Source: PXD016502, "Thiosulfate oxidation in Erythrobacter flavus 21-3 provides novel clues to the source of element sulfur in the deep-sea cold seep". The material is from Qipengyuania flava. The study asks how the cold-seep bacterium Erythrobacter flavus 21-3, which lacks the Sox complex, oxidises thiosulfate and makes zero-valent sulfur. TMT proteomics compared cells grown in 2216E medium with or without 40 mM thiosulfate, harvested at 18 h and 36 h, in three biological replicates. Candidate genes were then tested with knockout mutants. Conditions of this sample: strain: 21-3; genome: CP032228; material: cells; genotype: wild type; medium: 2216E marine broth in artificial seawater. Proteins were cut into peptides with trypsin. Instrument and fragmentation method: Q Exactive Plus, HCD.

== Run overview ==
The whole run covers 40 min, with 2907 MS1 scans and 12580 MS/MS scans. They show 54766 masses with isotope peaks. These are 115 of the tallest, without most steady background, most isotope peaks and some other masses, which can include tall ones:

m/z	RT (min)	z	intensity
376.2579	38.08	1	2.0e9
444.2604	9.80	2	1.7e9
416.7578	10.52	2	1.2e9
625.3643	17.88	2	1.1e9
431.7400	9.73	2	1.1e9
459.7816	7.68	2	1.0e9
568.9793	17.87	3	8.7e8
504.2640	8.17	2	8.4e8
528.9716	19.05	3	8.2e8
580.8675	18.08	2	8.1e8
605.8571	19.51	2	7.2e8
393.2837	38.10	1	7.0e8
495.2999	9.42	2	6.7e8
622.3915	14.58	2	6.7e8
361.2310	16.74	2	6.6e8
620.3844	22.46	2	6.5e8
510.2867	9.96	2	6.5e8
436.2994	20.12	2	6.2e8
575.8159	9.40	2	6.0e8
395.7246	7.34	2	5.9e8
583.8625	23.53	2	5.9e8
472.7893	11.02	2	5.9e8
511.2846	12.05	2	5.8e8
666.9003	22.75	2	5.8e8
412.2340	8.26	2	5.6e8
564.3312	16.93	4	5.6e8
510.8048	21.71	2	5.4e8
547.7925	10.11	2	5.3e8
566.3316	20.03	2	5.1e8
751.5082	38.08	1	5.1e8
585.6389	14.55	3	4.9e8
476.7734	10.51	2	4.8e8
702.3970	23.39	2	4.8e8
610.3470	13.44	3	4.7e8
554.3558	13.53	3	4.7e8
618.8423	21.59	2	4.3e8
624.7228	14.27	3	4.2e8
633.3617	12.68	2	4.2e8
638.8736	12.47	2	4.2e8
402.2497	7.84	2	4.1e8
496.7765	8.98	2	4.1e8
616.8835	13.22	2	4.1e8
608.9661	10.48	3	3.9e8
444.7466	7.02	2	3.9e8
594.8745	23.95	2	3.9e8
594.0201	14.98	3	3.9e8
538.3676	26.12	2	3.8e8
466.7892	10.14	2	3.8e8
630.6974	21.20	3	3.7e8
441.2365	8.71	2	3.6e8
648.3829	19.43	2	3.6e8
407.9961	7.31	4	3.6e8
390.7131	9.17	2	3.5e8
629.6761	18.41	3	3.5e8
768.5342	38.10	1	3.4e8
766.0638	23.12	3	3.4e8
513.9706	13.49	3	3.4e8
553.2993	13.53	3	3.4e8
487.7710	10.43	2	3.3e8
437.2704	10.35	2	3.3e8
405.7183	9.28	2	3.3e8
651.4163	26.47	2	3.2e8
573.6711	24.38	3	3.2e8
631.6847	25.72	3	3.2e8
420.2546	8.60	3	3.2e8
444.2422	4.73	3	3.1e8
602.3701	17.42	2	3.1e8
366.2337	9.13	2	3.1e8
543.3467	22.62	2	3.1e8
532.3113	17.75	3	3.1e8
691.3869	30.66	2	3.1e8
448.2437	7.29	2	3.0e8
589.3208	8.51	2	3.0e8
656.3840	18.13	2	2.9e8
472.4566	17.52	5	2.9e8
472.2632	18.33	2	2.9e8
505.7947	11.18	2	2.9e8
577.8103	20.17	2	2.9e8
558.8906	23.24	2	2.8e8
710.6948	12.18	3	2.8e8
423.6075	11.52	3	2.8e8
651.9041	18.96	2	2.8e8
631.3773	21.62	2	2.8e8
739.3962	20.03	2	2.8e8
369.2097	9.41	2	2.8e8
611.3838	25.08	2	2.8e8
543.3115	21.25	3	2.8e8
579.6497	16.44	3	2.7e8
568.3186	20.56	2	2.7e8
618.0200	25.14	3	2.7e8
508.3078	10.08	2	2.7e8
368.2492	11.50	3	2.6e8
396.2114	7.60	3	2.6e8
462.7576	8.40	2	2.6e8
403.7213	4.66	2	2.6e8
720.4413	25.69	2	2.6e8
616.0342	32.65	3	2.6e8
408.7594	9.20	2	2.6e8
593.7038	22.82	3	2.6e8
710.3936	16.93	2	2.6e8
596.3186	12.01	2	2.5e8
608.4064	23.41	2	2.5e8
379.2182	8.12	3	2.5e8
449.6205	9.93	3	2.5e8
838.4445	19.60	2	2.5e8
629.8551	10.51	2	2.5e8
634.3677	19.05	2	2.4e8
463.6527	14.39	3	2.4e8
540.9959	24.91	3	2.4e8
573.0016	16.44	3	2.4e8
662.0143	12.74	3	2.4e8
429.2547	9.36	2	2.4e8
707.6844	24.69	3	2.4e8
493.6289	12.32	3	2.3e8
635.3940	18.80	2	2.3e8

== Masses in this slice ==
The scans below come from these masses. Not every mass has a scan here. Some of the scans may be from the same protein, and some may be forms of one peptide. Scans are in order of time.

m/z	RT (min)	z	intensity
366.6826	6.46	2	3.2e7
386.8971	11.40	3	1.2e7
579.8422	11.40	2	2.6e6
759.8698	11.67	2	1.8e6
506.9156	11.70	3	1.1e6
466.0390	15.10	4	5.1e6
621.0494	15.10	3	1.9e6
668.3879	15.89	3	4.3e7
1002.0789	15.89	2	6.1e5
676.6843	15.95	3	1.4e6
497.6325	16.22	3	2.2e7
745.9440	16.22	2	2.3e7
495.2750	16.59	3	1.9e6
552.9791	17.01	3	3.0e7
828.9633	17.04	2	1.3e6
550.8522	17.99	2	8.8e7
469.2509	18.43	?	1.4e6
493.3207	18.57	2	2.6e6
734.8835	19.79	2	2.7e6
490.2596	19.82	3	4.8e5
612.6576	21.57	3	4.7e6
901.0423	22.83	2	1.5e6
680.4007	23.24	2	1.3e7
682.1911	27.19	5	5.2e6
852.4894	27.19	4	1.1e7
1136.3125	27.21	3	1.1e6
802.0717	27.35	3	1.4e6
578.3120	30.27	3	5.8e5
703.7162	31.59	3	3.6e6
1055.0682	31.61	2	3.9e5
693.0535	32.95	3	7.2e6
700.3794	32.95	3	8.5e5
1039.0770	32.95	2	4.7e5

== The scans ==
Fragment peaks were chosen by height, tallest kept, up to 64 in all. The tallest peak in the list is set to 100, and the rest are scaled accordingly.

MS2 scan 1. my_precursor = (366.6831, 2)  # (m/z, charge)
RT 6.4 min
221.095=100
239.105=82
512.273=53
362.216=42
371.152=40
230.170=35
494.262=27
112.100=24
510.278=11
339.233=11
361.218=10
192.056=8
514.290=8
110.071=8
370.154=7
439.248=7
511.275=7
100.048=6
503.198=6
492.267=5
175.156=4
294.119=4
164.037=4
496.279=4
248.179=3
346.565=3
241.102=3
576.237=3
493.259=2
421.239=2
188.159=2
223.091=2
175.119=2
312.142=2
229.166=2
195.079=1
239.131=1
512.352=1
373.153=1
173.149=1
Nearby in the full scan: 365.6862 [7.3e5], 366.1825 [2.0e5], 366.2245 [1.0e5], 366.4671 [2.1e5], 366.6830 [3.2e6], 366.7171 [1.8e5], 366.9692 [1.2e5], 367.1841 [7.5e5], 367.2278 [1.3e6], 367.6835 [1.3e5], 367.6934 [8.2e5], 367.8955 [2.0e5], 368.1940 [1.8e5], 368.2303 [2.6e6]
Proposed peptides: no peptide assigned

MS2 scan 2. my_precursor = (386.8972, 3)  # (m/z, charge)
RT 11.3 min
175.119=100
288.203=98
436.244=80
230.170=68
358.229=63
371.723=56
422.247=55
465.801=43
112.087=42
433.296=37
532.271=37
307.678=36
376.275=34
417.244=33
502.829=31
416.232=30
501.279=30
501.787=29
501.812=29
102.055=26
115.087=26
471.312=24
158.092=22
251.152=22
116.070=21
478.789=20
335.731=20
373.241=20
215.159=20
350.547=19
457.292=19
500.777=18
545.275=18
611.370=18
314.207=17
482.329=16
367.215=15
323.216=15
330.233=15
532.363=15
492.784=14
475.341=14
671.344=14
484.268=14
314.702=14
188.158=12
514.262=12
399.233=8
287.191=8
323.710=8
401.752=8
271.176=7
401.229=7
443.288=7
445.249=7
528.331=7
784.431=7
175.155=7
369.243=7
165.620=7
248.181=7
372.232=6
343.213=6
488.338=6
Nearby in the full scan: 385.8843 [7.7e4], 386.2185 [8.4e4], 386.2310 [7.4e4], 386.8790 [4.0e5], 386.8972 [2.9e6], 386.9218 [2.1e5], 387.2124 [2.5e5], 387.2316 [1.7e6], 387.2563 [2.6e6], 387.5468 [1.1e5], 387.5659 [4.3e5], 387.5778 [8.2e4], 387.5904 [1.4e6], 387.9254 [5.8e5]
Proposed peptides:
  [TMT6plex]-QLRDELR: firm, 99%
Peak annotations: 175.119 [y1], 288.203 [y2], 417.244 [y3], 532.271 [y4], 401.229 [y6^2], 358.229 [b1], 471.312 [b2], 314.207 [b3^2], 371.723 [b4^2], 436.244 [b5^2], 492.784 [b6^2], 158.092 [y1-17], 271.176 [y2-17], 399.233 [y3-18], 514.262 [y4-18], 671.344 [y5-17], 784.431 [y6-17], 484.268 [b6-17^2], 330.233 [a1], 102.055 [E immonium], 112.087 [R-17 immonium], 230.170 [tag ion]

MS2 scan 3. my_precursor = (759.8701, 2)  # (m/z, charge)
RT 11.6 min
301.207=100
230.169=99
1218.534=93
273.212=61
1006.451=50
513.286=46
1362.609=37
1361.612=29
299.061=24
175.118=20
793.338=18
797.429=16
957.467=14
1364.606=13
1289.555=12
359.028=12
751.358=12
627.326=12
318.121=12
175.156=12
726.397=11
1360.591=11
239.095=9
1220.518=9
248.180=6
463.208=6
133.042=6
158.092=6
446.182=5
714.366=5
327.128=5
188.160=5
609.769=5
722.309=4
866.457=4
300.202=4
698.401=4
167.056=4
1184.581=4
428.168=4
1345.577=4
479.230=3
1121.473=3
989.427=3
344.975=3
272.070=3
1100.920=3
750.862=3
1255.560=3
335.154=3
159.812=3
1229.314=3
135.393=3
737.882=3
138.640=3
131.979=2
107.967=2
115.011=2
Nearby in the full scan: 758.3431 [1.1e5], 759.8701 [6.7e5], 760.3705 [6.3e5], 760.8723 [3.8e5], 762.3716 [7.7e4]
Proposed peptides:
  [TMT6plex]-APDNVAC[Carbamidomethyl]VQC[Carbamidomethyl]R: firm, 99%
Peak annotations: 175.118 [y1], 335.154 [y2], 463.208 [y3], 722.309 [y5], 793.338 [y6], 1006.451 [y8], 1121.473 [y9], 1218.534 [y10], 609.769 [y10^2], 301.207 [b1], 513.286 [b3], 627.326 [b4], 726.397 [b5], 797.429 [b6], 957.467 [b7], 1184.581 [b9], 158.092 [y1-17], 318.121 [y2-17], 446.182 [y3-17], 989.427 [y8-17], 273.212 [a1], 698.401 [a5], 750.862 [p-18^2], 751.358 [p-17^2], 327.128 [int PDN], 133.042 [C(cam) immonium], 230.169 [tag ion]

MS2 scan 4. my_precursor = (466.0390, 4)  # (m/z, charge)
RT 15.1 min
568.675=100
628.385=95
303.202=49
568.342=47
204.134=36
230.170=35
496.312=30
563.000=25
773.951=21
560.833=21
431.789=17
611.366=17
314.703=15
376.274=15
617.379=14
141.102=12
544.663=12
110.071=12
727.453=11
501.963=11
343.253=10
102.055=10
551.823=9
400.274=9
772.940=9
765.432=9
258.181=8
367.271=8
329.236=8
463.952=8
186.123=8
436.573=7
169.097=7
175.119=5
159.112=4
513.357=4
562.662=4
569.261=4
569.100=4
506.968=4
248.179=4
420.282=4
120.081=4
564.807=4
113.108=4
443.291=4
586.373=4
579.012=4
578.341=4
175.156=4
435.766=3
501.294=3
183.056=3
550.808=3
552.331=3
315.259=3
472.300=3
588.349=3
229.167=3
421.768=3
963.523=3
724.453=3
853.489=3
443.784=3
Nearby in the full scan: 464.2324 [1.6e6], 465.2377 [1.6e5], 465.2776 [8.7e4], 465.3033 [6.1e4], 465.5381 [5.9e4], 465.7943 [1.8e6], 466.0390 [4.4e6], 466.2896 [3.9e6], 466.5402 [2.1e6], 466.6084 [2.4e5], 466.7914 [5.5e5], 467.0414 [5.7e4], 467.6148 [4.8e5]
Proposed peptides:
  [TMT6plex]-IERLEEEK[TMT6plex]K[TMT6plex]: firm, 99%
Peak annotations: 376.274 [y1], 367.271 [y2^2], 431.789 [y3^2], 496.312 [y4^2], 560.833 [y5^2], 617.379 [y6^2], 463.952 [y7^3], 506.968 [y8^3], 343.253 [b1], 472.300 [b2], 628.385 [b3], 314.703 [b3^2], 435.766 [b5^2], 564.807 [b7^2], 551.823 [y5-18^2], 611.366 [b3-17], 724.453 [b4-17], 853.489 [b5-17], 315.259 [a1], 102.055 [E immonium], 230.170 [tag ion]

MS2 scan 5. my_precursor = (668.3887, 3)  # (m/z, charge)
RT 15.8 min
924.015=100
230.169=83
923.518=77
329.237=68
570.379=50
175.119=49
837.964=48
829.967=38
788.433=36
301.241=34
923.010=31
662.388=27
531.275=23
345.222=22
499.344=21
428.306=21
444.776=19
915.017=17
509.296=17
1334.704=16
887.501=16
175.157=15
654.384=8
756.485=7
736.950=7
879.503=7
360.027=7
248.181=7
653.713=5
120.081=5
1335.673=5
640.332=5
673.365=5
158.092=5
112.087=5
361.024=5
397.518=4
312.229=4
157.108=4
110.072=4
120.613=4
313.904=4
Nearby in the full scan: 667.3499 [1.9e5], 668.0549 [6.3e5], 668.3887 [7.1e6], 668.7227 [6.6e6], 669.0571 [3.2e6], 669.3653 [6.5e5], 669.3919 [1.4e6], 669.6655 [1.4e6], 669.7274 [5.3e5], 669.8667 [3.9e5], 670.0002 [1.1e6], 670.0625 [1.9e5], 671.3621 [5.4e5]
Proposed peptides:
  [TMT6plex]-VVAAVSTEEK[TMT6plex]GEVAR: firm, 99%
Peak annotations: 175.119 [y1], 345.222 [y3], 444.776 [y6^2], 509.296 [y7^2], 1334.704 [y10], 788.433 [y13^2], 837.964 [y14^2], 329.237 [b1], 428.306 [b2], 499.344 [b3], 570.379 [b4], 756.485 [b6], 829.967 [b12^2], 879.503 [b13^2], 915.017 [b14^2], 157.108 [y1-18], 158.092 [y1-17], 301.241 [a1], 662.388 [p-18^3], 673.365 [int EEK[TMT6plex]G], 112.087 [R-17 immonium], 230.169 [tag ion]

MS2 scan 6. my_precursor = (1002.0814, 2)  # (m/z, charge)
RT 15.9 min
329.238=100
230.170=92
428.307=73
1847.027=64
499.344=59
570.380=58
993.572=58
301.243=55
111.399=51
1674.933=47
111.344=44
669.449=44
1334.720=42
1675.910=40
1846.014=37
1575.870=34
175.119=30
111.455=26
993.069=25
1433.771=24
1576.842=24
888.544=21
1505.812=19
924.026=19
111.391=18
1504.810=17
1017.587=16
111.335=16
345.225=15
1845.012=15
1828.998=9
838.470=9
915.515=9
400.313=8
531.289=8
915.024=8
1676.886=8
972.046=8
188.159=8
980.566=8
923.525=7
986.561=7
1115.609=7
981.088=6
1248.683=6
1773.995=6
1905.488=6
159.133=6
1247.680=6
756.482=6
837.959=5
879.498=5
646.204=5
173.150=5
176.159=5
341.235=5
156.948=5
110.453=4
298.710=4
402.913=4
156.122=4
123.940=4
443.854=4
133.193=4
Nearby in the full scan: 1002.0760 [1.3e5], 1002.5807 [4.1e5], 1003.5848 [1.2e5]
Same neutral mass as scan 5, at another charge and at about the same time. Shared peaks include that scan's b4, b6, b13^2, b14^2, y1, y3, y10 and y14^2.
Proposed peptides:
  [TMT6plex]-VVAAVSTEEK[TMT6plex]GEVAR: firm, 99%
Peak annotations: 175.119 [y1], 345.225 [y3], 531.289 [y5], 888.544 [y6], 1017.587 [y7], 1247.680 [y9], 1334.720 [y10], 1433.771 [y11], 1504.810 [y12], 1575.870 [y13], 1674.933 [y14], 837.959 [y14^2], 329.238 [b1], 428.307 [b2], 499.344 [b3], 570.380 [b4], 669.449 [b5], 756.482 [b6], 986.561 [b8], 1115.609 [b9], 879.498 [b13^2], 915.024 [b14^2], 301.243 [a1], 400.313 [a2], 993.069 [p-18^2], 993.572 [p-17^2], 230.170 [tag ion], 1248.683 [y9 13C], 1505.812 [y12 13C]

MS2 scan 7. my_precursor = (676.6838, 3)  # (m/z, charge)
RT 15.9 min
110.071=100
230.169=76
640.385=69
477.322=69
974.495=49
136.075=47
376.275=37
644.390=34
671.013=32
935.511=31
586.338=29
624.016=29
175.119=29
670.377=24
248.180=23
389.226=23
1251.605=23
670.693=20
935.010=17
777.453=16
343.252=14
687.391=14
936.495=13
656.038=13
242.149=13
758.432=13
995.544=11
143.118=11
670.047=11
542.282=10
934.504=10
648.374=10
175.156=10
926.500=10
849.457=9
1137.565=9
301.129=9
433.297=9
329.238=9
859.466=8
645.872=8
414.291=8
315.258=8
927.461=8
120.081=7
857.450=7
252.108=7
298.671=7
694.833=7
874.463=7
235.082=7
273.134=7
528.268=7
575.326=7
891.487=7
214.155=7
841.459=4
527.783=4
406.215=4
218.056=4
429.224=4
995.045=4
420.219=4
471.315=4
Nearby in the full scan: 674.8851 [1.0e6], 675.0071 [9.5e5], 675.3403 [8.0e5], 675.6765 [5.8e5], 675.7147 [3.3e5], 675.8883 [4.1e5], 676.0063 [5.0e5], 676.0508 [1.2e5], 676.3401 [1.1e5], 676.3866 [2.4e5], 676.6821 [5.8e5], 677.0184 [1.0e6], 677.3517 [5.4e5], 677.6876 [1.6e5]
Proposed peptides:
  [TMT6plex]-LAGDTATDYNHYTK[TMT6plex]: firm, 99%
Peak annotations: 376.275 [y1], 477.322 [y2], 640.385 [y3], 777.453 [y4], 389.226 [y4^2], 891.487 [y5], 527.783 [y6^2], 343.252 [b1], 414.291 [b2], 471.315 [b3], 586.338 [b4], 687.391 [b5], 758.432 [b6], 859.466 [b7], 974.495 [b8], 1137.565 [b9], 1251.605 [b10], 694.833 [b11^2], 874.463 [y5-17], 841.459 [b7-18], 315.258 [a1], 671.013 [p-17^3], 252.108 [int NH], 273.134 [int HY-28], 301.129 [int HY], 110.071 [H immonium], 136.075 [Y immonium], 230.169 [tag ion]

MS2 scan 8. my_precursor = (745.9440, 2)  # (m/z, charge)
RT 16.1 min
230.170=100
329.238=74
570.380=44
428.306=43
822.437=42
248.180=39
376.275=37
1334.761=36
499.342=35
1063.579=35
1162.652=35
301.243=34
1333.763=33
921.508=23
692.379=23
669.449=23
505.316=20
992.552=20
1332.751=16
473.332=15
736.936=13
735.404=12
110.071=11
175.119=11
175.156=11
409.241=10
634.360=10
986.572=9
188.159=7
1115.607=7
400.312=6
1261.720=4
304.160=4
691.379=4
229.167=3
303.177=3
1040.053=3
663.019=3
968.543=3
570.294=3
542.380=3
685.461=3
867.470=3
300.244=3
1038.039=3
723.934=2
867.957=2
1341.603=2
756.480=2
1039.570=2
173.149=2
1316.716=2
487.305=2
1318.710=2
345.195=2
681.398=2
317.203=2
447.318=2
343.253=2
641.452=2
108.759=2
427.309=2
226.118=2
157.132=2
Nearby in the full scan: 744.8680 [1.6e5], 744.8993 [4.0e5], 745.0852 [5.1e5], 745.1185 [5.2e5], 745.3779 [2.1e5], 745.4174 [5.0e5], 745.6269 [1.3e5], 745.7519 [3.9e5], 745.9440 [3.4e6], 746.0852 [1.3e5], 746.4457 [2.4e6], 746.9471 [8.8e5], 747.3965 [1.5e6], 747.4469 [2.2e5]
Against scan 5, this peptide measures about 512.27 Da lighter. Shared peaks include that scan's b1, b2, b3, b4 and b6. Moved by the same mass: scan 5's y10 to 822.437 (y5 here).
Proposed peptides:
  [TMT6plex]-VVAAVSTEEK[TMT6plex]: firm, 99%
Peak annotations: 376.275 [y1], 505.316 [y2], 634.360 [y3], 735.404 [y4], 822.437 [y5], 921.508 [y6], 992.552 [y7], 1063.579 [y8], 1162.652 [y9], 329.238 [b1], 428.306 [b2], 499.342 [b3], 570.380 [b4], 669.449 [b5], 756.480 [b6], 986.572 [b8], 1115.607 [b9], 487.305 [y2-18], 301.243 [a1], 400.312 [a2], 641.452 [a5], 736.936 [p-18^2], 230.170 [tag ion]

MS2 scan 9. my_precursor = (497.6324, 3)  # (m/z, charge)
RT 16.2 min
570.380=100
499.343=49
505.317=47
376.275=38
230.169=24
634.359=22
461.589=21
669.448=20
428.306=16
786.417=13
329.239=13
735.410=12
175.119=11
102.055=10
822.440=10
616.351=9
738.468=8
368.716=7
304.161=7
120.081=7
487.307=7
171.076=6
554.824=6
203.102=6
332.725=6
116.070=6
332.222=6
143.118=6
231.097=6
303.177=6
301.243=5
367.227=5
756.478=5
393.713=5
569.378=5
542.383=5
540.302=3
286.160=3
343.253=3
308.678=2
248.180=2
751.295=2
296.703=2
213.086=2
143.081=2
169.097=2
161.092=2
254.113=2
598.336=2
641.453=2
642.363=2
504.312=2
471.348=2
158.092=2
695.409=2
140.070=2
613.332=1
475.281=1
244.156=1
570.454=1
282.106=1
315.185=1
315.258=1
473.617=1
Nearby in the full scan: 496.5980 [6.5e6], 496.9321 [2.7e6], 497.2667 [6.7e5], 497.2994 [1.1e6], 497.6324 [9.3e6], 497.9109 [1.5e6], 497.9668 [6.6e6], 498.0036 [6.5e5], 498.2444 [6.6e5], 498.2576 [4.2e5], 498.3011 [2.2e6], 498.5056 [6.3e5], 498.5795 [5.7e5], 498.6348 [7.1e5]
Same neutral mass as scan 8, at another charge and at about the same time. Recurring here: scan 8's b4, b5, b6, y1, y2, y3, y4 and y5.
Proposed peptides:
  [TMT6plex]-VVAAVSTEEK[TMT6plex]: firm, 99%
Peak annotations: 376.275 [y1], 505.317 [y2], 634.359 [y3], 735.410 [y4], 822.440 [y5], 329.239 [b1], 428.306 [b2], 499.343 [b3], 570.380 [b4], 669.448 [b5], 756.478 [b6], 487.307 [y2-18], 244.156 [y2-18^2], 616.351 [y3-18], 308.678 [y3-18^2], 738.468 [b6-18], 301.243 [a1], 471.348 [a3], 542.383 [a4], 641.453 [a5], 143.081 [int AA], 203.102 [int TE-28], 213.086 [int TE-18], 231.097 [int TE], 102.055 [E immonium], 230.169 [tag ion]

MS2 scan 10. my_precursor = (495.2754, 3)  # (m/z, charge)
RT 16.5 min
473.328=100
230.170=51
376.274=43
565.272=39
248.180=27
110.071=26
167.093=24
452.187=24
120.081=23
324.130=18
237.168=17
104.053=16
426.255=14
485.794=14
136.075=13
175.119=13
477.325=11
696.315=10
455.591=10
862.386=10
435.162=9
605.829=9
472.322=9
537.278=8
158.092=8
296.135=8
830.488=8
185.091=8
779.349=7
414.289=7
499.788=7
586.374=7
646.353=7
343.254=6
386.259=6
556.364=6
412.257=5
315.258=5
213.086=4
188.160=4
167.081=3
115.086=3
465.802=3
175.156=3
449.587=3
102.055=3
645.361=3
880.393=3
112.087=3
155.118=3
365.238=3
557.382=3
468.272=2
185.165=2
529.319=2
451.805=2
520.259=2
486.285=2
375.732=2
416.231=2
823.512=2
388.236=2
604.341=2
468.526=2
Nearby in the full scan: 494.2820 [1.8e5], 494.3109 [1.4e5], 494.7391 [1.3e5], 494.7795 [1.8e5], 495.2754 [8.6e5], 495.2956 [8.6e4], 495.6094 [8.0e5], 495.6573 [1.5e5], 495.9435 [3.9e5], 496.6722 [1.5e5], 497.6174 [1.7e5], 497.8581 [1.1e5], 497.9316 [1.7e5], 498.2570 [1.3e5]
Proposed peptides: not identified

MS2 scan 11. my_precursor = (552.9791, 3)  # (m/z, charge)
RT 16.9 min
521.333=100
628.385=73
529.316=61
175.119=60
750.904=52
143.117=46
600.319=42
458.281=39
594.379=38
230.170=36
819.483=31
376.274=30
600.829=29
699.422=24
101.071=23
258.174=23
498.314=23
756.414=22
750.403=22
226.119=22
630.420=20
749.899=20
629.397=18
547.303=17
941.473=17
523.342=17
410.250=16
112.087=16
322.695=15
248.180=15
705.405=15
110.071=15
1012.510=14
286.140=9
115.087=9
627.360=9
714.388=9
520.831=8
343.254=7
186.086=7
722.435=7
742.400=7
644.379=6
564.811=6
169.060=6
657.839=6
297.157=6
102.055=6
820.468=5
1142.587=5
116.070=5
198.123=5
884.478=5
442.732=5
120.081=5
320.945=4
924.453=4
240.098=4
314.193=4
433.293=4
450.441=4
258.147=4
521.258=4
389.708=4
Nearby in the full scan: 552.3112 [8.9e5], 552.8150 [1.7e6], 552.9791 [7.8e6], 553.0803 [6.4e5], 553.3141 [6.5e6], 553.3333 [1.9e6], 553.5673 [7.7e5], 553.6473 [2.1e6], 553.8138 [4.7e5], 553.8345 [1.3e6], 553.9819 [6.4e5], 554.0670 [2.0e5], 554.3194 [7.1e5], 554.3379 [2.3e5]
Proposed peptides:
  [TMT6plex]-LDAVAGQEEALRR: firm, 99%
Peak annotations: 175.119 [y1], 258.174 [y4^2], 644.379 [y5], 322.695 [y5^2], 564.811 [y10^2], 657.839 [y12^2], 343.254 [b1], 458.281 [b2], 529.316 [b3], 628.385 [b4], 699.422 [b5], 1142.587 [b9], 314.193 [y2-17], 498.314 [y4-17], 627.360 [y5-17], 442.732 [y7-17^2], 941.473 [y8-17], 1012.510 [y9-17], 547.303 [p-17^3], 186.086 [int GQ], 286.140 [int DAV], 101.071 [Q immonium], 102.055 [E immonium], 112.087 [R-17 immonium], 230.170 [tag ion]

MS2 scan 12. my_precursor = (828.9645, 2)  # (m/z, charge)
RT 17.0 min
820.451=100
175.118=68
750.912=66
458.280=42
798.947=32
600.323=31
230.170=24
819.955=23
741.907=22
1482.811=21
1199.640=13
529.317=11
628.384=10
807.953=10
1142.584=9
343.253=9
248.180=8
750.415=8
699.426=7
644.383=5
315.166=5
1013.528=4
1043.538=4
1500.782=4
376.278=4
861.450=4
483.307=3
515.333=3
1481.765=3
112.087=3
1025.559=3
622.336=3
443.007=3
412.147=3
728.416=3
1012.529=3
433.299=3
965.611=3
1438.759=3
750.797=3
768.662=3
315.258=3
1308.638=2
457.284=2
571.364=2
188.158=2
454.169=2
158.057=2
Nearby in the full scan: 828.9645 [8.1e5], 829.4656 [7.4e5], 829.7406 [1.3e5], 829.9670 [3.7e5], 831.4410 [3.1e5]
Same neutral mass as scan 11, at another charge and at about the same time. Shared peaks include that scan's b1, b2, b3, b4, b5, b9, y1 and y5.
Proposed peptides:
  [TMT6plex]-LDAVAGQEEALRR: firm, 99%
Peak annotations: 175.118 [y1], 644.383 [y5], 1199.640 [y11], 600.323 [y11^2], 343.253 [b1], 458.280 [b2], 529.317 [b3], 628.384 [b4], 699.426 [b5], 1142.584 [b9], 1482.811 [b12], 741.907 [b12^2], 315.258 [a1], 819.955 [p-18^2], 820.451 [p-17^2], 112.087 [R-17 immonium], 230.170 [tag ion]

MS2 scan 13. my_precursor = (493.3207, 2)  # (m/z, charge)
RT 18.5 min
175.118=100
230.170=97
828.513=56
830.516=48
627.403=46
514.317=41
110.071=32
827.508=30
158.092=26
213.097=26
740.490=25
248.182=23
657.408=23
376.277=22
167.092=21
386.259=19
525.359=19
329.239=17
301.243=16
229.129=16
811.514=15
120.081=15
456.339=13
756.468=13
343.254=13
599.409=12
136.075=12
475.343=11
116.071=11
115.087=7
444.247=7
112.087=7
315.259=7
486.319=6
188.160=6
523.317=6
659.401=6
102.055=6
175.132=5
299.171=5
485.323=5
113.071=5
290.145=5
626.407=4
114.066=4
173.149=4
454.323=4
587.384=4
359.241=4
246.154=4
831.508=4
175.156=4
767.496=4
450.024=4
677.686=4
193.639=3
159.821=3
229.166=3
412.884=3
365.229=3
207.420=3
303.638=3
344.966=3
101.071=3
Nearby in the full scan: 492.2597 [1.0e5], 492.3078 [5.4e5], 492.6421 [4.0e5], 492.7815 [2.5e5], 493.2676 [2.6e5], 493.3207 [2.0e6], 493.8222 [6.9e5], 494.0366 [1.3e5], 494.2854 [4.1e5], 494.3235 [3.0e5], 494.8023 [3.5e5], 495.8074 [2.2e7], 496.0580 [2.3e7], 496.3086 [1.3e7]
Proposed peptides:
  [TMT6plex]-VGQLLAR: firm, 99%
Peak annotations: 175.118 [y1], 246.154 [y2], 359.241 [y3], 657.408 [y6], 329.239 [b1], 386.259 [b2], 514.317 [b3], 627.403 [b4], 740.490 [b5], 811.514 [b6], 158.092 [y1-17], 229.129 [y2-17], 301.243 [a1], 486.319 [a3], 599.409 [a4], 299.171 [int GQL], 101.071 [Q immonium], 112.087 [R-17 immonium], 230.170 [tag ion]

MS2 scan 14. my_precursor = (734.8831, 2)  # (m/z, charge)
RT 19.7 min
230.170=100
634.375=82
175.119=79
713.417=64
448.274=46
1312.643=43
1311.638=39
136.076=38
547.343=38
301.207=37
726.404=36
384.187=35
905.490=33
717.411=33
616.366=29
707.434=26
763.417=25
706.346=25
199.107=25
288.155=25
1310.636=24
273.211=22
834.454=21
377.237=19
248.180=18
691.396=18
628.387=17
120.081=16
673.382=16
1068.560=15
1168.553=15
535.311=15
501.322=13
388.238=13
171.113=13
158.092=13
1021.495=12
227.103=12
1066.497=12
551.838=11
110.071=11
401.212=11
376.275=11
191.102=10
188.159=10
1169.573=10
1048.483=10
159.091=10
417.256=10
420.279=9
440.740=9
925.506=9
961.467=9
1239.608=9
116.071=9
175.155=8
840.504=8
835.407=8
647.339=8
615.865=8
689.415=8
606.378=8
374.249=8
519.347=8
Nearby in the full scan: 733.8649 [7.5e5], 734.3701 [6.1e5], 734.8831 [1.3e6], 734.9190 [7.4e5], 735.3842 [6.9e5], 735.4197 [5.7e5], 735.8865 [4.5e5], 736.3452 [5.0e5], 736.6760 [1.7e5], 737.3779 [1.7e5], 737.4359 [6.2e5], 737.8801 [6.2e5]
Proposed peptides:
  [TMT6plex]-AFSVEAAYPER: firm, 99%
Peak annotations: 175.119 [y1], 401.212 [y3], 706.346 [y6], 1021.495 [y9], 1168.553 [y10], 301.207 [b1], 448.274 [b2], 535.311 [b3], 634.375 [b4], 763.417 [b5], 834.454 [b6], 905.490 [b7], 1068.560 [b8], 158.092 [y1-17], 384.187 [y3-17], 616.366 [b4-18], 273.211 [a1], 420.279 [a2], 606.378 [a4], 199.107 [int PE-28], 227.103 [int PE], 120.081 [F immonium], 136.076 [Y immonium], 230.170 [tag ion]

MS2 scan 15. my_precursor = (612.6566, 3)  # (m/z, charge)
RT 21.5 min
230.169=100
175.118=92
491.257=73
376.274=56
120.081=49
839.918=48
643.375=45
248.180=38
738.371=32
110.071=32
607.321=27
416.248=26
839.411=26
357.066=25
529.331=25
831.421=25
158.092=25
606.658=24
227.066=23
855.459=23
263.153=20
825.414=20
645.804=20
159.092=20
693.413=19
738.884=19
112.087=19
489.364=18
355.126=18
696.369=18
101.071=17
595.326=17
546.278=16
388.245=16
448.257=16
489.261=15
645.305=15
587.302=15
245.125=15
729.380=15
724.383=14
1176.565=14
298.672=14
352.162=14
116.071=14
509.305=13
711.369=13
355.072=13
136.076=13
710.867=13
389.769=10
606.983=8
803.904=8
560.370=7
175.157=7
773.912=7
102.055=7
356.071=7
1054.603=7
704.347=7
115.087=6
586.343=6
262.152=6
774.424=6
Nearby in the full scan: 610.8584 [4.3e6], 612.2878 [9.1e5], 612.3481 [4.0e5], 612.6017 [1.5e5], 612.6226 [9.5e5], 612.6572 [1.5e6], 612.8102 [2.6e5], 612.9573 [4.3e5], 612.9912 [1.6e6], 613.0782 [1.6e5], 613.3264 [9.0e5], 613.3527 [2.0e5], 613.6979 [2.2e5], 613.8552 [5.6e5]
Proposed peptides:
  [TMT6plex]-WLNPDRETFSVSR: firm, 99%
Peak annotations: 175.118 [y1], 262.152 [y2], 448.257 [y4], 595.326 [y5], 696.369 [y6], 825.414 [y7], 491.257 [y8^2], 710.867 [y12^2], 416.248 [b1], 529.331 [b2], 643.375 [b3], 855.459 [b5], 738.371 [b10^2], 831.421 [b12^2], 158.092 [y1-17], 245.125 [y2-17], 1176.565 [y10-17], 645.305 [y11-18^2], 645.804 [y11-17^2], 729.380 [b10-18^2], 606.658 [p-18^3], 606.983 [p-17^3], 102.055 [E immonium], 112.087 [R-17 immonium], 120.081 [F immonium], 159.092 [W immonium], 230.169 [tag ion], 711.369 [y12^2 13C]

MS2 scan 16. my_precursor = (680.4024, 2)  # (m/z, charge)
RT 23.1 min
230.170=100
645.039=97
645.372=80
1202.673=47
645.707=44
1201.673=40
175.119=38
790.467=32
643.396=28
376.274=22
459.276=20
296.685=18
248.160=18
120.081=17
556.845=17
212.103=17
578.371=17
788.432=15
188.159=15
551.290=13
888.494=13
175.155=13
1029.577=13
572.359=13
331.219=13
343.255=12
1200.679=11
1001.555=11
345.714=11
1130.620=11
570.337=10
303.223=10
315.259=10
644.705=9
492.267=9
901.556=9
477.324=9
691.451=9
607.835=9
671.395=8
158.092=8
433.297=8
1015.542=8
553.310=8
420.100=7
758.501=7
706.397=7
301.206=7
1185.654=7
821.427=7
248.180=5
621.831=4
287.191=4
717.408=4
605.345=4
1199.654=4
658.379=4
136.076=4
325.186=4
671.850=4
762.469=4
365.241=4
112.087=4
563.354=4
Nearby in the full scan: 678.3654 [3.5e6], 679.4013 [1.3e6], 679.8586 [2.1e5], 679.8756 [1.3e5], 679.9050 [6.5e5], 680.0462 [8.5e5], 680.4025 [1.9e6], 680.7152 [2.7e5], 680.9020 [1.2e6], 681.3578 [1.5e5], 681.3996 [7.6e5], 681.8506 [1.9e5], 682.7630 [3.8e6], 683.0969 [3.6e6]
Proposed peptides:
  [TMT6plex]-TQLAFPNLAR: firm, 99%
Peak annotations: 175.119 [y1], 570.337 [y5], 717.408 [y6], 788.432 [y7], 1029.577 [y9], 331.219 [b1], 459.276 [b2], 572.359 [b3], 643.396 [b4], 790.467 [b5], 1001.555 [b7], 158.092 [y1-17], 553.310 [y5-17], 303.223 [a1], 762.469 [a5], 671.395 [p-18^2], 325.186 [int PNL], 112.087 [R-17 immonium], 120.081 [F immonium], 230.170 [tag ion]

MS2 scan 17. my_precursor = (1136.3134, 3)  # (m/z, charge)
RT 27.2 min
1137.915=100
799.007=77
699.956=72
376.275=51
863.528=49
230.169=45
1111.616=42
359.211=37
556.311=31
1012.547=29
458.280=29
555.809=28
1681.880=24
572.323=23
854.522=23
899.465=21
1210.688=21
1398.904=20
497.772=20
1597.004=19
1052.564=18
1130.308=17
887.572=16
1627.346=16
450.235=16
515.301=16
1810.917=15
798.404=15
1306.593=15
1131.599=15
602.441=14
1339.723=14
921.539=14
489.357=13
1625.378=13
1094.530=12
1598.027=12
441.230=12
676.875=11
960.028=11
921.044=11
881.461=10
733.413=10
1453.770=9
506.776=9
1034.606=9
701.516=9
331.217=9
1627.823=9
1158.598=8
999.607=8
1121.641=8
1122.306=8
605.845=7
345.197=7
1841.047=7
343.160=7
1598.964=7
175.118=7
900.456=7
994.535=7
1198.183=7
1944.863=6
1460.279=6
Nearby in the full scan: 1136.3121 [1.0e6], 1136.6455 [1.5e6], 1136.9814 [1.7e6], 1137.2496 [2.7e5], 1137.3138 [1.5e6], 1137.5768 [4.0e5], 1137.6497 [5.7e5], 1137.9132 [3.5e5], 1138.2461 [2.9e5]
Proposed peptides:
  [TMT6plex]-EVGGPETLVVENIDEPTPGK[TMT6plex]GEVLIK[TMT6plex]: firm, 99%
Peak annotations: 376.275 [y1], 489.357 [y2], 602.441 [y3], 701.516 [y4], 887.572 [y6], 1398.904 [y9], 699.956 [y9^2], 1597.004 [y11], 799.007 [y11^2], 863.528 [y12^2], 921.044 [y13^2], 1034.606 [y15^2], 1198.183 [y18^2], 359.211 [b1], 458.280 [b2], 515.301 [b3], 572.323 [b4], 899.465 [b7], 1012.547 [b8], 1111.616 [b9], 1210.688 [b10], 1339.723 [b11], 1453.770 [b12], 1681.880 [b14], 1810.917 [b15], 854.522 [y12-18^2], 881.461 [b7-18], 994.535 [b8-18], 331.217 [a1], 1130.308 [p-18^3], 343.160 [int VEN], 441.230 [int PETL], 230.169 [tag ion], 921.539 [y13^2 13C]

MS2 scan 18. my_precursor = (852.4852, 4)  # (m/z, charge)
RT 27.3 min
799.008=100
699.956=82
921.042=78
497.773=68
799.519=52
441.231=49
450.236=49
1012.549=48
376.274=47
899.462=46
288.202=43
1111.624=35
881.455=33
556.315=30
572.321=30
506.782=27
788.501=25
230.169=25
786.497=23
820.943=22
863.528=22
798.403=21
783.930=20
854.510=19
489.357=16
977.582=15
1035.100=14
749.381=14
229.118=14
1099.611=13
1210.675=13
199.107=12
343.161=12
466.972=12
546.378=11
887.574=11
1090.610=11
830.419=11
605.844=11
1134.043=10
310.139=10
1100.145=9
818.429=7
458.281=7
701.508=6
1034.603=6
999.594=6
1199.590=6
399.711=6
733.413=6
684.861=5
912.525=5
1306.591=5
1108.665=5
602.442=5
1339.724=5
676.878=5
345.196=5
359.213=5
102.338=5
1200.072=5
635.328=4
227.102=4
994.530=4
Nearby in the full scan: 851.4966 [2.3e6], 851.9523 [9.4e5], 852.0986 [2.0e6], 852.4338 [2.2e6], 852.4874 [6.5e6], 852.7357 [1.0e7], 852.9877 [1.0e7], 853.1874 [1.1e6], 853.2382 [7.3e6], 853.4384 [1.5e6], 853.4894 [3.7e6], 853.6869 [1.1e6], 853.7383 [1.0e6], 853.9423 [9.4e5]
The same neutral mass as scan 17, in a different charge state and at about the same time. Recurring here: scan 17's y3, y4, y6, y9^2, y11^2, y12^2, y13^2 and y15^2.
Proposed peptides:
  [TMT6plex]-EVGGPETLVVENIDEPTPGK[TMT6plex]GEVLIK[TMT6plex]: firm, 99%
Peak annotations: 376.274 [y1], 489.357 [y2], 602.442 [y3], 701.508 [y4], 887.574 [y6], 699.956 [y9^2], 466.972 [y9^3], 799.008 [y11^2], 863.528 [y12^2], 921.042 [y13^2], 977.582 [y14^2], 1034.603 [y15^2], 359.213 [b1], 458.281 [b2], 572.321 [b4], 899.462 [b7], 1012.549 [b8], 1111.624 [b9], 1210.675 [b10], 1339.724 [b11], 912.525 [y13-17^2], 1090.610 [y16-17^2], 881.455 [b7-18], 994.530 [b8-18], 199.107 [int PT], 227.102 [int PE], 229.118 [int VE], 343.161 [int VEN], 441.231 [int PETL], 230.169 [tag ion], 1035.100 [y15^2 13C]

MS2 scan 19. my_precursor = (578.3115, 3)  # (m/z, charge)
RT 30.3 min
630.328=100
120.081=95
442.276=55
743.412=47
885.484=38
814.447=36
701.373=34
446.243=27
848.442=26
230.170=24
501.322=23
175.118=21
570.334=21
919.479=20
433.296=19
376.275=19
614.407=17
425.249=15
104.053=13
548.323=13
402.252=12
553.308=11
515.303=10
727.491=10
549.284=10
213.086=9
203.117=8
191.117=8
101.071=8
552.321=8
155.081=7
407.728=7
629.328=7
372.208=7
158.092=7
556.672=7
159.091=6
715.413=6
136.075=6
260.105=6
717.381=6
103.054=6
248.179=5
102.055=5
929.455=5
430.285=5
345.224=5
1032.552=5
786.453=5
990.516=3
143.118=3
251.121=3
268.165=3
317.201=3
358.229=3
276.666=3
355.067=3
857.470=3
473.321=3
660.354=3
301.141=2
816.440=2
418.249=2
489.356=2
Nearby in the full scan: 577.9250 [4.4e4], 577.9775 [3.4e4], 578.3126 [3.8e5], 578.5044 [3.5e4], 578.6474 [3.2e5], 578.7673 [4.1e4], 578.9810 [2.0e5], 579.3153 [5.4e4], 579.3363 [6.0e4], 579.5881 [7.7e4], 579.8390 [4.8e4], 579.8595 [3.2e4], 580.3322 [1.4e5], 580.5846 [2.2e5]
Proposed peptides:
  [TMT6plex]-GIDDLAAFMQPGLR: firm, 99%
Peak annotations: 175.118 [y1], 345.224 [y3], 442.276 [y4], 570.334 [y5], 701.373 [y6], 848.442 [y7], 919.479 [y8], 990.516 [y9], 515.303 [b3], 630.328 [b4], 743.412 [b5], 814.447 [b6], 885.484 [b7], 1032.552 [b8], 158.092 [y1-17], 425.249 [y4-17], 553.308 [y5-17], 715.413 [a5], 786.453 [a6], 155.081 [int PG], 260.105 [int MQ], 268.165 [int PGL], 101.071 [Q immonium], 104.053 [M immonium], 120.081 [F immonium], 230.170 [tag ion]

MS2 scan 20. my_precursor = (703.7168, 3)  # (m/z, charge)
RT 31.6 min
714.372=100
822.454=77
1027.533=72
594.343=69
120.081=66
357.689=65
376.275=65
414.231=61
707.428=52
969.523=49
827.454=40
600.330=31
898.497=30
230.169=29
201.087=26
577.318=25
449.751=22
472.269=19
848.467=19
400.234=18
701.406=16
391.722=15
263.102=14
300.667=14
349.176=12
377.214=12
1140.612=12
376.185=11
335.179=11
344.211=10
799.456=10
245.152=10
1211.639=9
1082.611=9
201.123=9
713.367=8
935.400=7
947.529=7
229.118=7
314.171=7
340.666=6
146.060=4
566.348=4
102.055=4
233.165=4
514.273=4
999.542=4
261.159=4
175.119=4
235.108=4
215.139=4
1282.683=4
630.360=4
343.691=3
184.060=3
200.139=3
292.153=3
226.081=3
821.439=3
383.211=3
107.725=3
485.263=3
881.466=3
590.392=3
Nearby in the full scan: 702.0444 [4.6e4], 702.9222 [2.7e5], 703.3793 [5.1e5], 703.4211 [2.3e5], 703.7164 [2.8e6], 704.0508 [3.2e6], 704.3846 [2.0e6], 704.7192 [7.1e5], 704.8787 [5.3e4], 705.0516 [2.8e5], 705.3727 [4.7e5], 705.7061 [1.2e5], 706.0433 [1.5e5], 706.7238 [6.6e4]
Proposed peptides:
  [TMT6plex]-NQQNIAELFDLW[Dioxidation]K[TMT6plex]: good, 90%
Peak annotations: 376.275 [y1], 594.343 [y2], 707.428 [y3], 822.454 [y4], 969.523 [y5], 485.263 [y5^2], 1082.611 [y6], 1211.639 [y7], 1282.683 [y8], 344.211 [b1], 472.269 [b2], 600.330 [b3], 714.372 [b4], 827.454 [b5], 898.497 [b6], 1027.533 [b7], 1140.612 [b8], 577.318 [y2-17], 881.466 [b6-17], 799.456 [a5], 999.542 [a7], 201.087 [int AE], 201.123 [int DL-28], 229.118 [int DL], 233.165 [int LF-28], 235.108 [int FD-28], 261.159 [int LF], 263.102 [int FD], 314.171 [int IAE], 376.185 [int LFD], 102.055 [E immonium], 120.081 [F immonium], 230.169 [tag ion]

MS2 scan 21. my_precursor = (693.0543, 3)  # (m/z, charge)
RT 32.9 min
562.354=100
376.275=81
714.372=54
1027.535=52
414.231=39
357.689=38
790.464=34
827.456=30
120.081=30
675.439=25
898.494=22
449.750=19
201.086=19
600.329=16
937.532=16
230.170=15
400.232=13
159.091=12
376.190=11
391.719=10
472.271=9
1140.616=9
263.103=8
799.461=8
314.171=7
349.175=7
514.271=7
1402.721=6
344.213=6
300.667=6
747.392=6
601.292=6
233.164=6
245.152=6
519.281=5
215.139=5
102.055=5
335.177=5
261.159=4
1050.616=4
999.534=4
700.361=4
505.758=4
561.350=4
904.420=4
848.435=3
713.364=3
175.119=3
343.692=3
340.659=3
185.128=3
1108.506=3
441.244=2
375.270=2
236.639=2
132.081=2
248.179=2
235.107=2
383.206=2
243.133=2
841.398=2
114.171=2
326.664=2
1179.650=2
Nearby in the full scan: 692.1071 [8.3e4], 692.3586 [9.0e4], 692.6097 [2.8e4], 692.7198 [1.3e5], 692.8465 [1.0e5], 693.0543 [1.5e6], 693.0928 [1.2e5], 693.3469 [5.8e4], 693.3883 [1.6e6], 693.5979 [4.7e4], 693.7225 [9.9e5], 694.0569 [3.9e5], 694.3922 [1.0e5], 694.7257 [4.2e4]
Relative to scan 20, this peptide measures about 31.99 Da lighter. Shared peaks include that scan's b2, b3, b4, b5, b6, b7, b8 and y1. Moved by the same mass: scan 20's y2 to 562.354, y3 to 675.439, y4 to 790.464, y5 to 937.532, y6 to 1050.616.
Proposed peptides:
  [TMT6plex]-NQQNIAELFDLWK[TMT6plex]: firm, 99%
Peak annotations: 376.275 [y1], 562.354 [y2], 675.439 [y3], 790.464 [y4], 937.532 [y5], 1050.616 [y6], 1179.650 [y7], 344.213 [b1], 472.271 [b2], 600.329 [b3], 714.372 [b4], 827.456 [b5], 898.494 [b6], 1027.535 [b7], 1140.616 [b8], 1402.721 [b10], 799.461 [a5], 999.534 [a7], 185.128 [int IA], 201.086 [int AE], 215.139 [int EL-28], 233.164 [int LF-28], 235.107 [int FD-28], 243.133 [int EL], 261.159 [int LF], 263.103 [int FD], 314.171 [int IAE], 102.055 [E immonium], 120.081 [F immonium], 159.091 [W immonium], 230.170 [tag ion]

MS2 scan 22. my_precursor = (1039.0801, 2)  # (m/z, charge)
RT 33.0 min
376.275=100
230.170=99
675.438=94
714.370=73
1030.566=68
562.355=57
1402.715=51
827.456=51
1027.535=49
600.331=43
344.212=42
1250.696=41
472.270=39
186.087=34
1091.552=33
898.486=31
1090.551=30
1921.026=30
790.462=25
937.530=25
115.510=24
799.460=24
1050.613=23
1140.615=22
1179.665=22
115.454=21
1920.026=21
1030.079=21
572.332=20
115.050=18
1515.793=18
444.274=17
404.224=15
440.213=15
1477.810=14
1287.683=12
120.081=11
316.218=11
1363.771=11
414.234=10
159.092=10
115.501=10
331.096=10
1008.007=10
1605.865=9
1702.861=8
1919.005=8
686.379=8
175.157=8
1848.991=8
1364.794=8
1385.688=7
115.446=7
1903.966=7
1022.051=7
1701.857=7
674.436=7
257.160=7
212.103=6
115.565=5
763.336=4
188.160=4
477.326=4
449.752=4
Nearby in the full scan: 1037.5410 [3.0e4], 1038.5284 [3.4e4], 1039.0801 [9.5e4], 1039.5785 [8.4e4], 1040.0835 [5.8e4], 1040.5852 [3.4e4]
Same neutral mass as scan 21, in a different charge state and at about the same time. Shared peaks include that scan's b10, y1, y2, y3, y4, y5, y6 and y7.
Proposed peptides:
  [TMT6plex]-NQQNIAELFDLWK[TMT6plex]: firm, 99%
Peak annotations: 376.275 [y1], 562.355 [y2], 675.438 [y3], 790.462 [y4], 937.530 [y5], 1050.613 [y6], 1179.665 [y7], 1250.696 [y8], 1363.771 [y9], 1477.810 [y10], 1605.865 [y11], 344.212 [b1], 472.270 [b2], 600.331 [b3], 714.370 [b4], 827.456 [b5], 898.486 [b6], 1027.535 [b7], 1140.615 [b8], 1287.683 [b9], 1402.715 [b10], 1515.793 [b11], 1701.857 [b12], 1385.688 [b10-17], 316.218 [a1], 444.274 [a2], 572.332 [a3], 686.379 [a4], 799.460 [a5], 1030.079 [p-18^2], 1030.566 [p-17^2], 120.081 [F immonium], 159.092 [W immonium], 230.170 [tag ion], 1702.861 [b12 13C]

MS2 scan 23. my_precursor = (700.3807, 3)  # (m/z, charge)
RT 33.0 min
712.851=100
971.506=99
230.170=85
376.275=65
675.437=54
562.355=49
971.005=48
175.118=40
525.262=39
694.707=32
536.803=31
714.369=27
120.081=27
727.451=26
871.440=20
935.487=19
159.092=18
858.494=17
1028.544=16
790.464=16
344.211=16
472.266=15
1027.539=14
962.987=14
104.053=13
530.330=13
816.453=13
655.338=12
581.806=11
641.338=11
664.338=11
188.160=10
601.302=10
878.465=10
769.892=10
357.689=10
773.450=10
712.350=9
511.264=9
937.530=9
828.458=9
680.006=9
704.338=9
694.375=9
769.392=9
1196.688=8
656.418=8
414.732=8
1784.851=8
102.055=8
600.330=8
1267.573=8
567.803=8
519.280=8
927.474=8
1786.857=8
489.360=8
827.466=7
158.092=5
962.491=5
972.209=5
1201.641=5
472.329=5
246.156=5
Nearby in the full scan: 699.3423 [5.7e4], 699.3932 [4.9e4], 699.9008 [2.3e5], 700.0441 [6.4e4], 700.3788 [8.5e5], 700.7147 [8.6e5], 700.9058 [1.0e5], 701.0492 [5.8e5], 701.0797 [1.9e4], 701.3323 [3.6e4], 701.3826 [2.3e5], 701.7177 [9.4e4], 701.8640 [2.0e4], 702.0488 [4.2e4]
Proposed peptides: no peptide assigned

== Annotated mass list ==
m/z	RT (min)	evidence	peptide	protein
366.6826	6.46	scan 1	no label	-
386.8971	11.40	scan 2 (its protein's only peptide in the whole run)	[TMT6plex]-QLRDELR	Cysteine desulfurase (A0A3T1CF13) (rests on one peptide)
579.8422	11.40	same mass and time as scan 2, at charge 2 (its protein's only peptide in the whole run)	[TMT6plex]-QLRDELR	Cysteine desulfurase (A0A3T1CF13) (rests on one peptide)
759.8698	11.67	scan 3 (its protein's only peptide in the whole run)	[TMT6plex]-APDNVAC[Carbamidomethyl]VQC[Carbamidomethyl]R	Glycosyltransferase (A0A5P6NEA8) (rests on one peptide)
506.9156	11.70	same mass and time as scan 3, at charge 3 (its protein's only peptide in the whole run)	[TMT6plex]-APDNVAC[Carbamidomethyl]VQC[Carbamidomethyl]R	Glycosyltransferase (A0A5P6NEA8) (rests on one peptide)
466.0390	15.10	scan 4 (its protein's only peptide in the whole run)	[TMT6plex]-IERLEEEK[TMT6plex]K[TMT6plex]	UPF0335 protein EKJ_01080 (A0A3T1CE75) (rests on one peptide)
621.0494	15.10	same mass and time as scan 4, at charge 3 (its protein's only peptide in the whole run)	[TMT6plex]-IERLEEEK[TMT6plex]K[TMT6plex]	UPF0335 protein EKJ_01080 (A0A3T1CE75) (rests on one peptide)
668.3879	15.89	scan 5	[TMT6plex]-VVAAVSTEEK[TMT6plex]GEVAR	NADPH:quinone oxidoreductase (A0A3T1CKT1)
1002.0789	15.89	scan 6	[TMT6plex]-VVAAVSTEEK[TMT6plex]GEVAR	NADPH:quinone oxidoreductase (A0A3T1CKT1)
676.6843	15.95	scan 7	[TMT6plex]-LAGDTATDYNHYTK[TMT6plex]	COQ9 C-terminal domain-containing protein (A0A3T1CL46)
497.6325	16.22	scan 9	[TMT6plex]-VVAAVSTEEK[TMT6plex]	NADPH:quinone oxidoreductase (A0A3T1CKT1)
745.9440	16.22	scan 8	[TMT6plex]-VVAAVSTEEK[TMT6plex]	NADPH:quinone oxidoreductase (A0A3T1CKT1)
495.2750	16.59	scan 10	no label	-
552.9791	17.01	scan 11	[TMT6plex]-LDAVAGQEEALRR	COQ9 C-terminal domain-containing protein (A0A3T1CL46)
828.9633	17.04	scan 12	[TMT6plex]-LDAVAGQEEALRR	COQ9 C-terminal domain-containing protein (A0A3T1CL46)
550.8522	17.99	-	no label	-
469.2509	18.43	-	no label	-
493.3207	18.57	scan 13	[TMT6plex]-VGQLLAR	Protein CR006 P-loop domain-containing protein (A0A5P6NES8)
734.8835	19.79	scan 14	[TMT6plex]-AFSVEAAYPER	Protein CR006 P-loop domain-containing protein (A0A5P6NES8)
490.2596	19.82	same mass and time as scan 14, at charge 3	[TMT6plex]-AFSVEAAYPER	Protein CR006 P-loop domain-containing protein (A0A5P6NES8)
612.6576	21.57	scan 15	[TMT6plex]-WLNPDRETFSVSR	COQ9 C-terminal domain-containing protein (A0A3T1CL46)
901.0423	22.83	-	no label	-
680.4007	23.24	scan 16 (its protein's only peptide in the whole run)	[TMT6plex]-TQLAFPNLAR	ccoN (rests on one peptide)
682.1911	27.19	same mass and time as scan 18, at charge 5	[TMT6plex]-EVGGPETLVVENIDEPTPGK[TMT6plex]GEVLIK[TMT6plex]	NADPH:quinone oxidoreductase (A0A3T1CKT1)
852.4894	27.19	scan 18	[TMT6plex]-EVGGPETLVVENIDEPTPGK[TMT6plex]GEVLIK[TMT6plex]	NADPH:quinone oxidoreductase (A0A3T1CKT1)
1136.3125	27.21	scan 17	[TMT6plex]-EVGGPETLVVENIDEPTPGK[TMT6plex]GEVLIK[TMT6plex]	NADPH:quinone oxidoreductase (A0A3T1CKT1)
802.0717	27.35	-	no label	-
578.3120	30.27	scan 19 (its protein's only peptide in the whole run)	[TMT6plex]-GIDDLAAFMQPGLR	Uncharacterized protein (A0A5P6N8S8) (rests on one peptide)
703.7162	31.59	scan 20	[TMT6plex]-NQQNIAELFDLW[Dioxidation]K[TMT6plex]	NADPH:quinone oxidoreductase (A0A3T1CKT1)
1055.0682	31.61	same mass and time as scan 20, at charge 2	[TMT6plex]-NQQNIAELFDLW[Dioxidation]K[TMT6plex]	NADPH:quinone oxidoreductase (A0A3T1CKT1)
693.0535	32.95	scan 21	[TMT6plex]-NQQNIAELFDLWK[TMT6plex]	NADPH:quinone oxidoreductase (A0A3T1CKT1)
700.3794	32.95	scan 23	no label	-
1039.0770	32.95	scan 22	[TMT6plex]-NQQNIAELFDLWK[TMT6plex]	NADPH:quinone oxidoreductase (A0A3T1CKT1)

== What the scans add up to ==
- Scans 5, 6, 8, 9, 17, 18, 20, 21 and 22: 4 peptides of NADPH:quinone oxidoreductase (EKJ_24460, A0A3T1CKT1, Qipengyuania flava). These scans cover residues 8-33, 167-181 and 282-294 of its 332 residues.
- Scans 7, 11, 12 and 15: 3 peptides of COQ9 C-terminal domain-containing protein (EKJ_25640, A0A3T1CL46, Qipengyuania flava). These scans cover residues 97-109, 137-150 and 197-209 of its 219 residues.
- Scans 13 and 14: 2 peptides of Protein CR006 P-loop domain-containing protein (D0Y83_00910, A0A5P6NES8, Qipengyuania flava). These scans cover residues 241-247 and 362-372 of its 868 residues.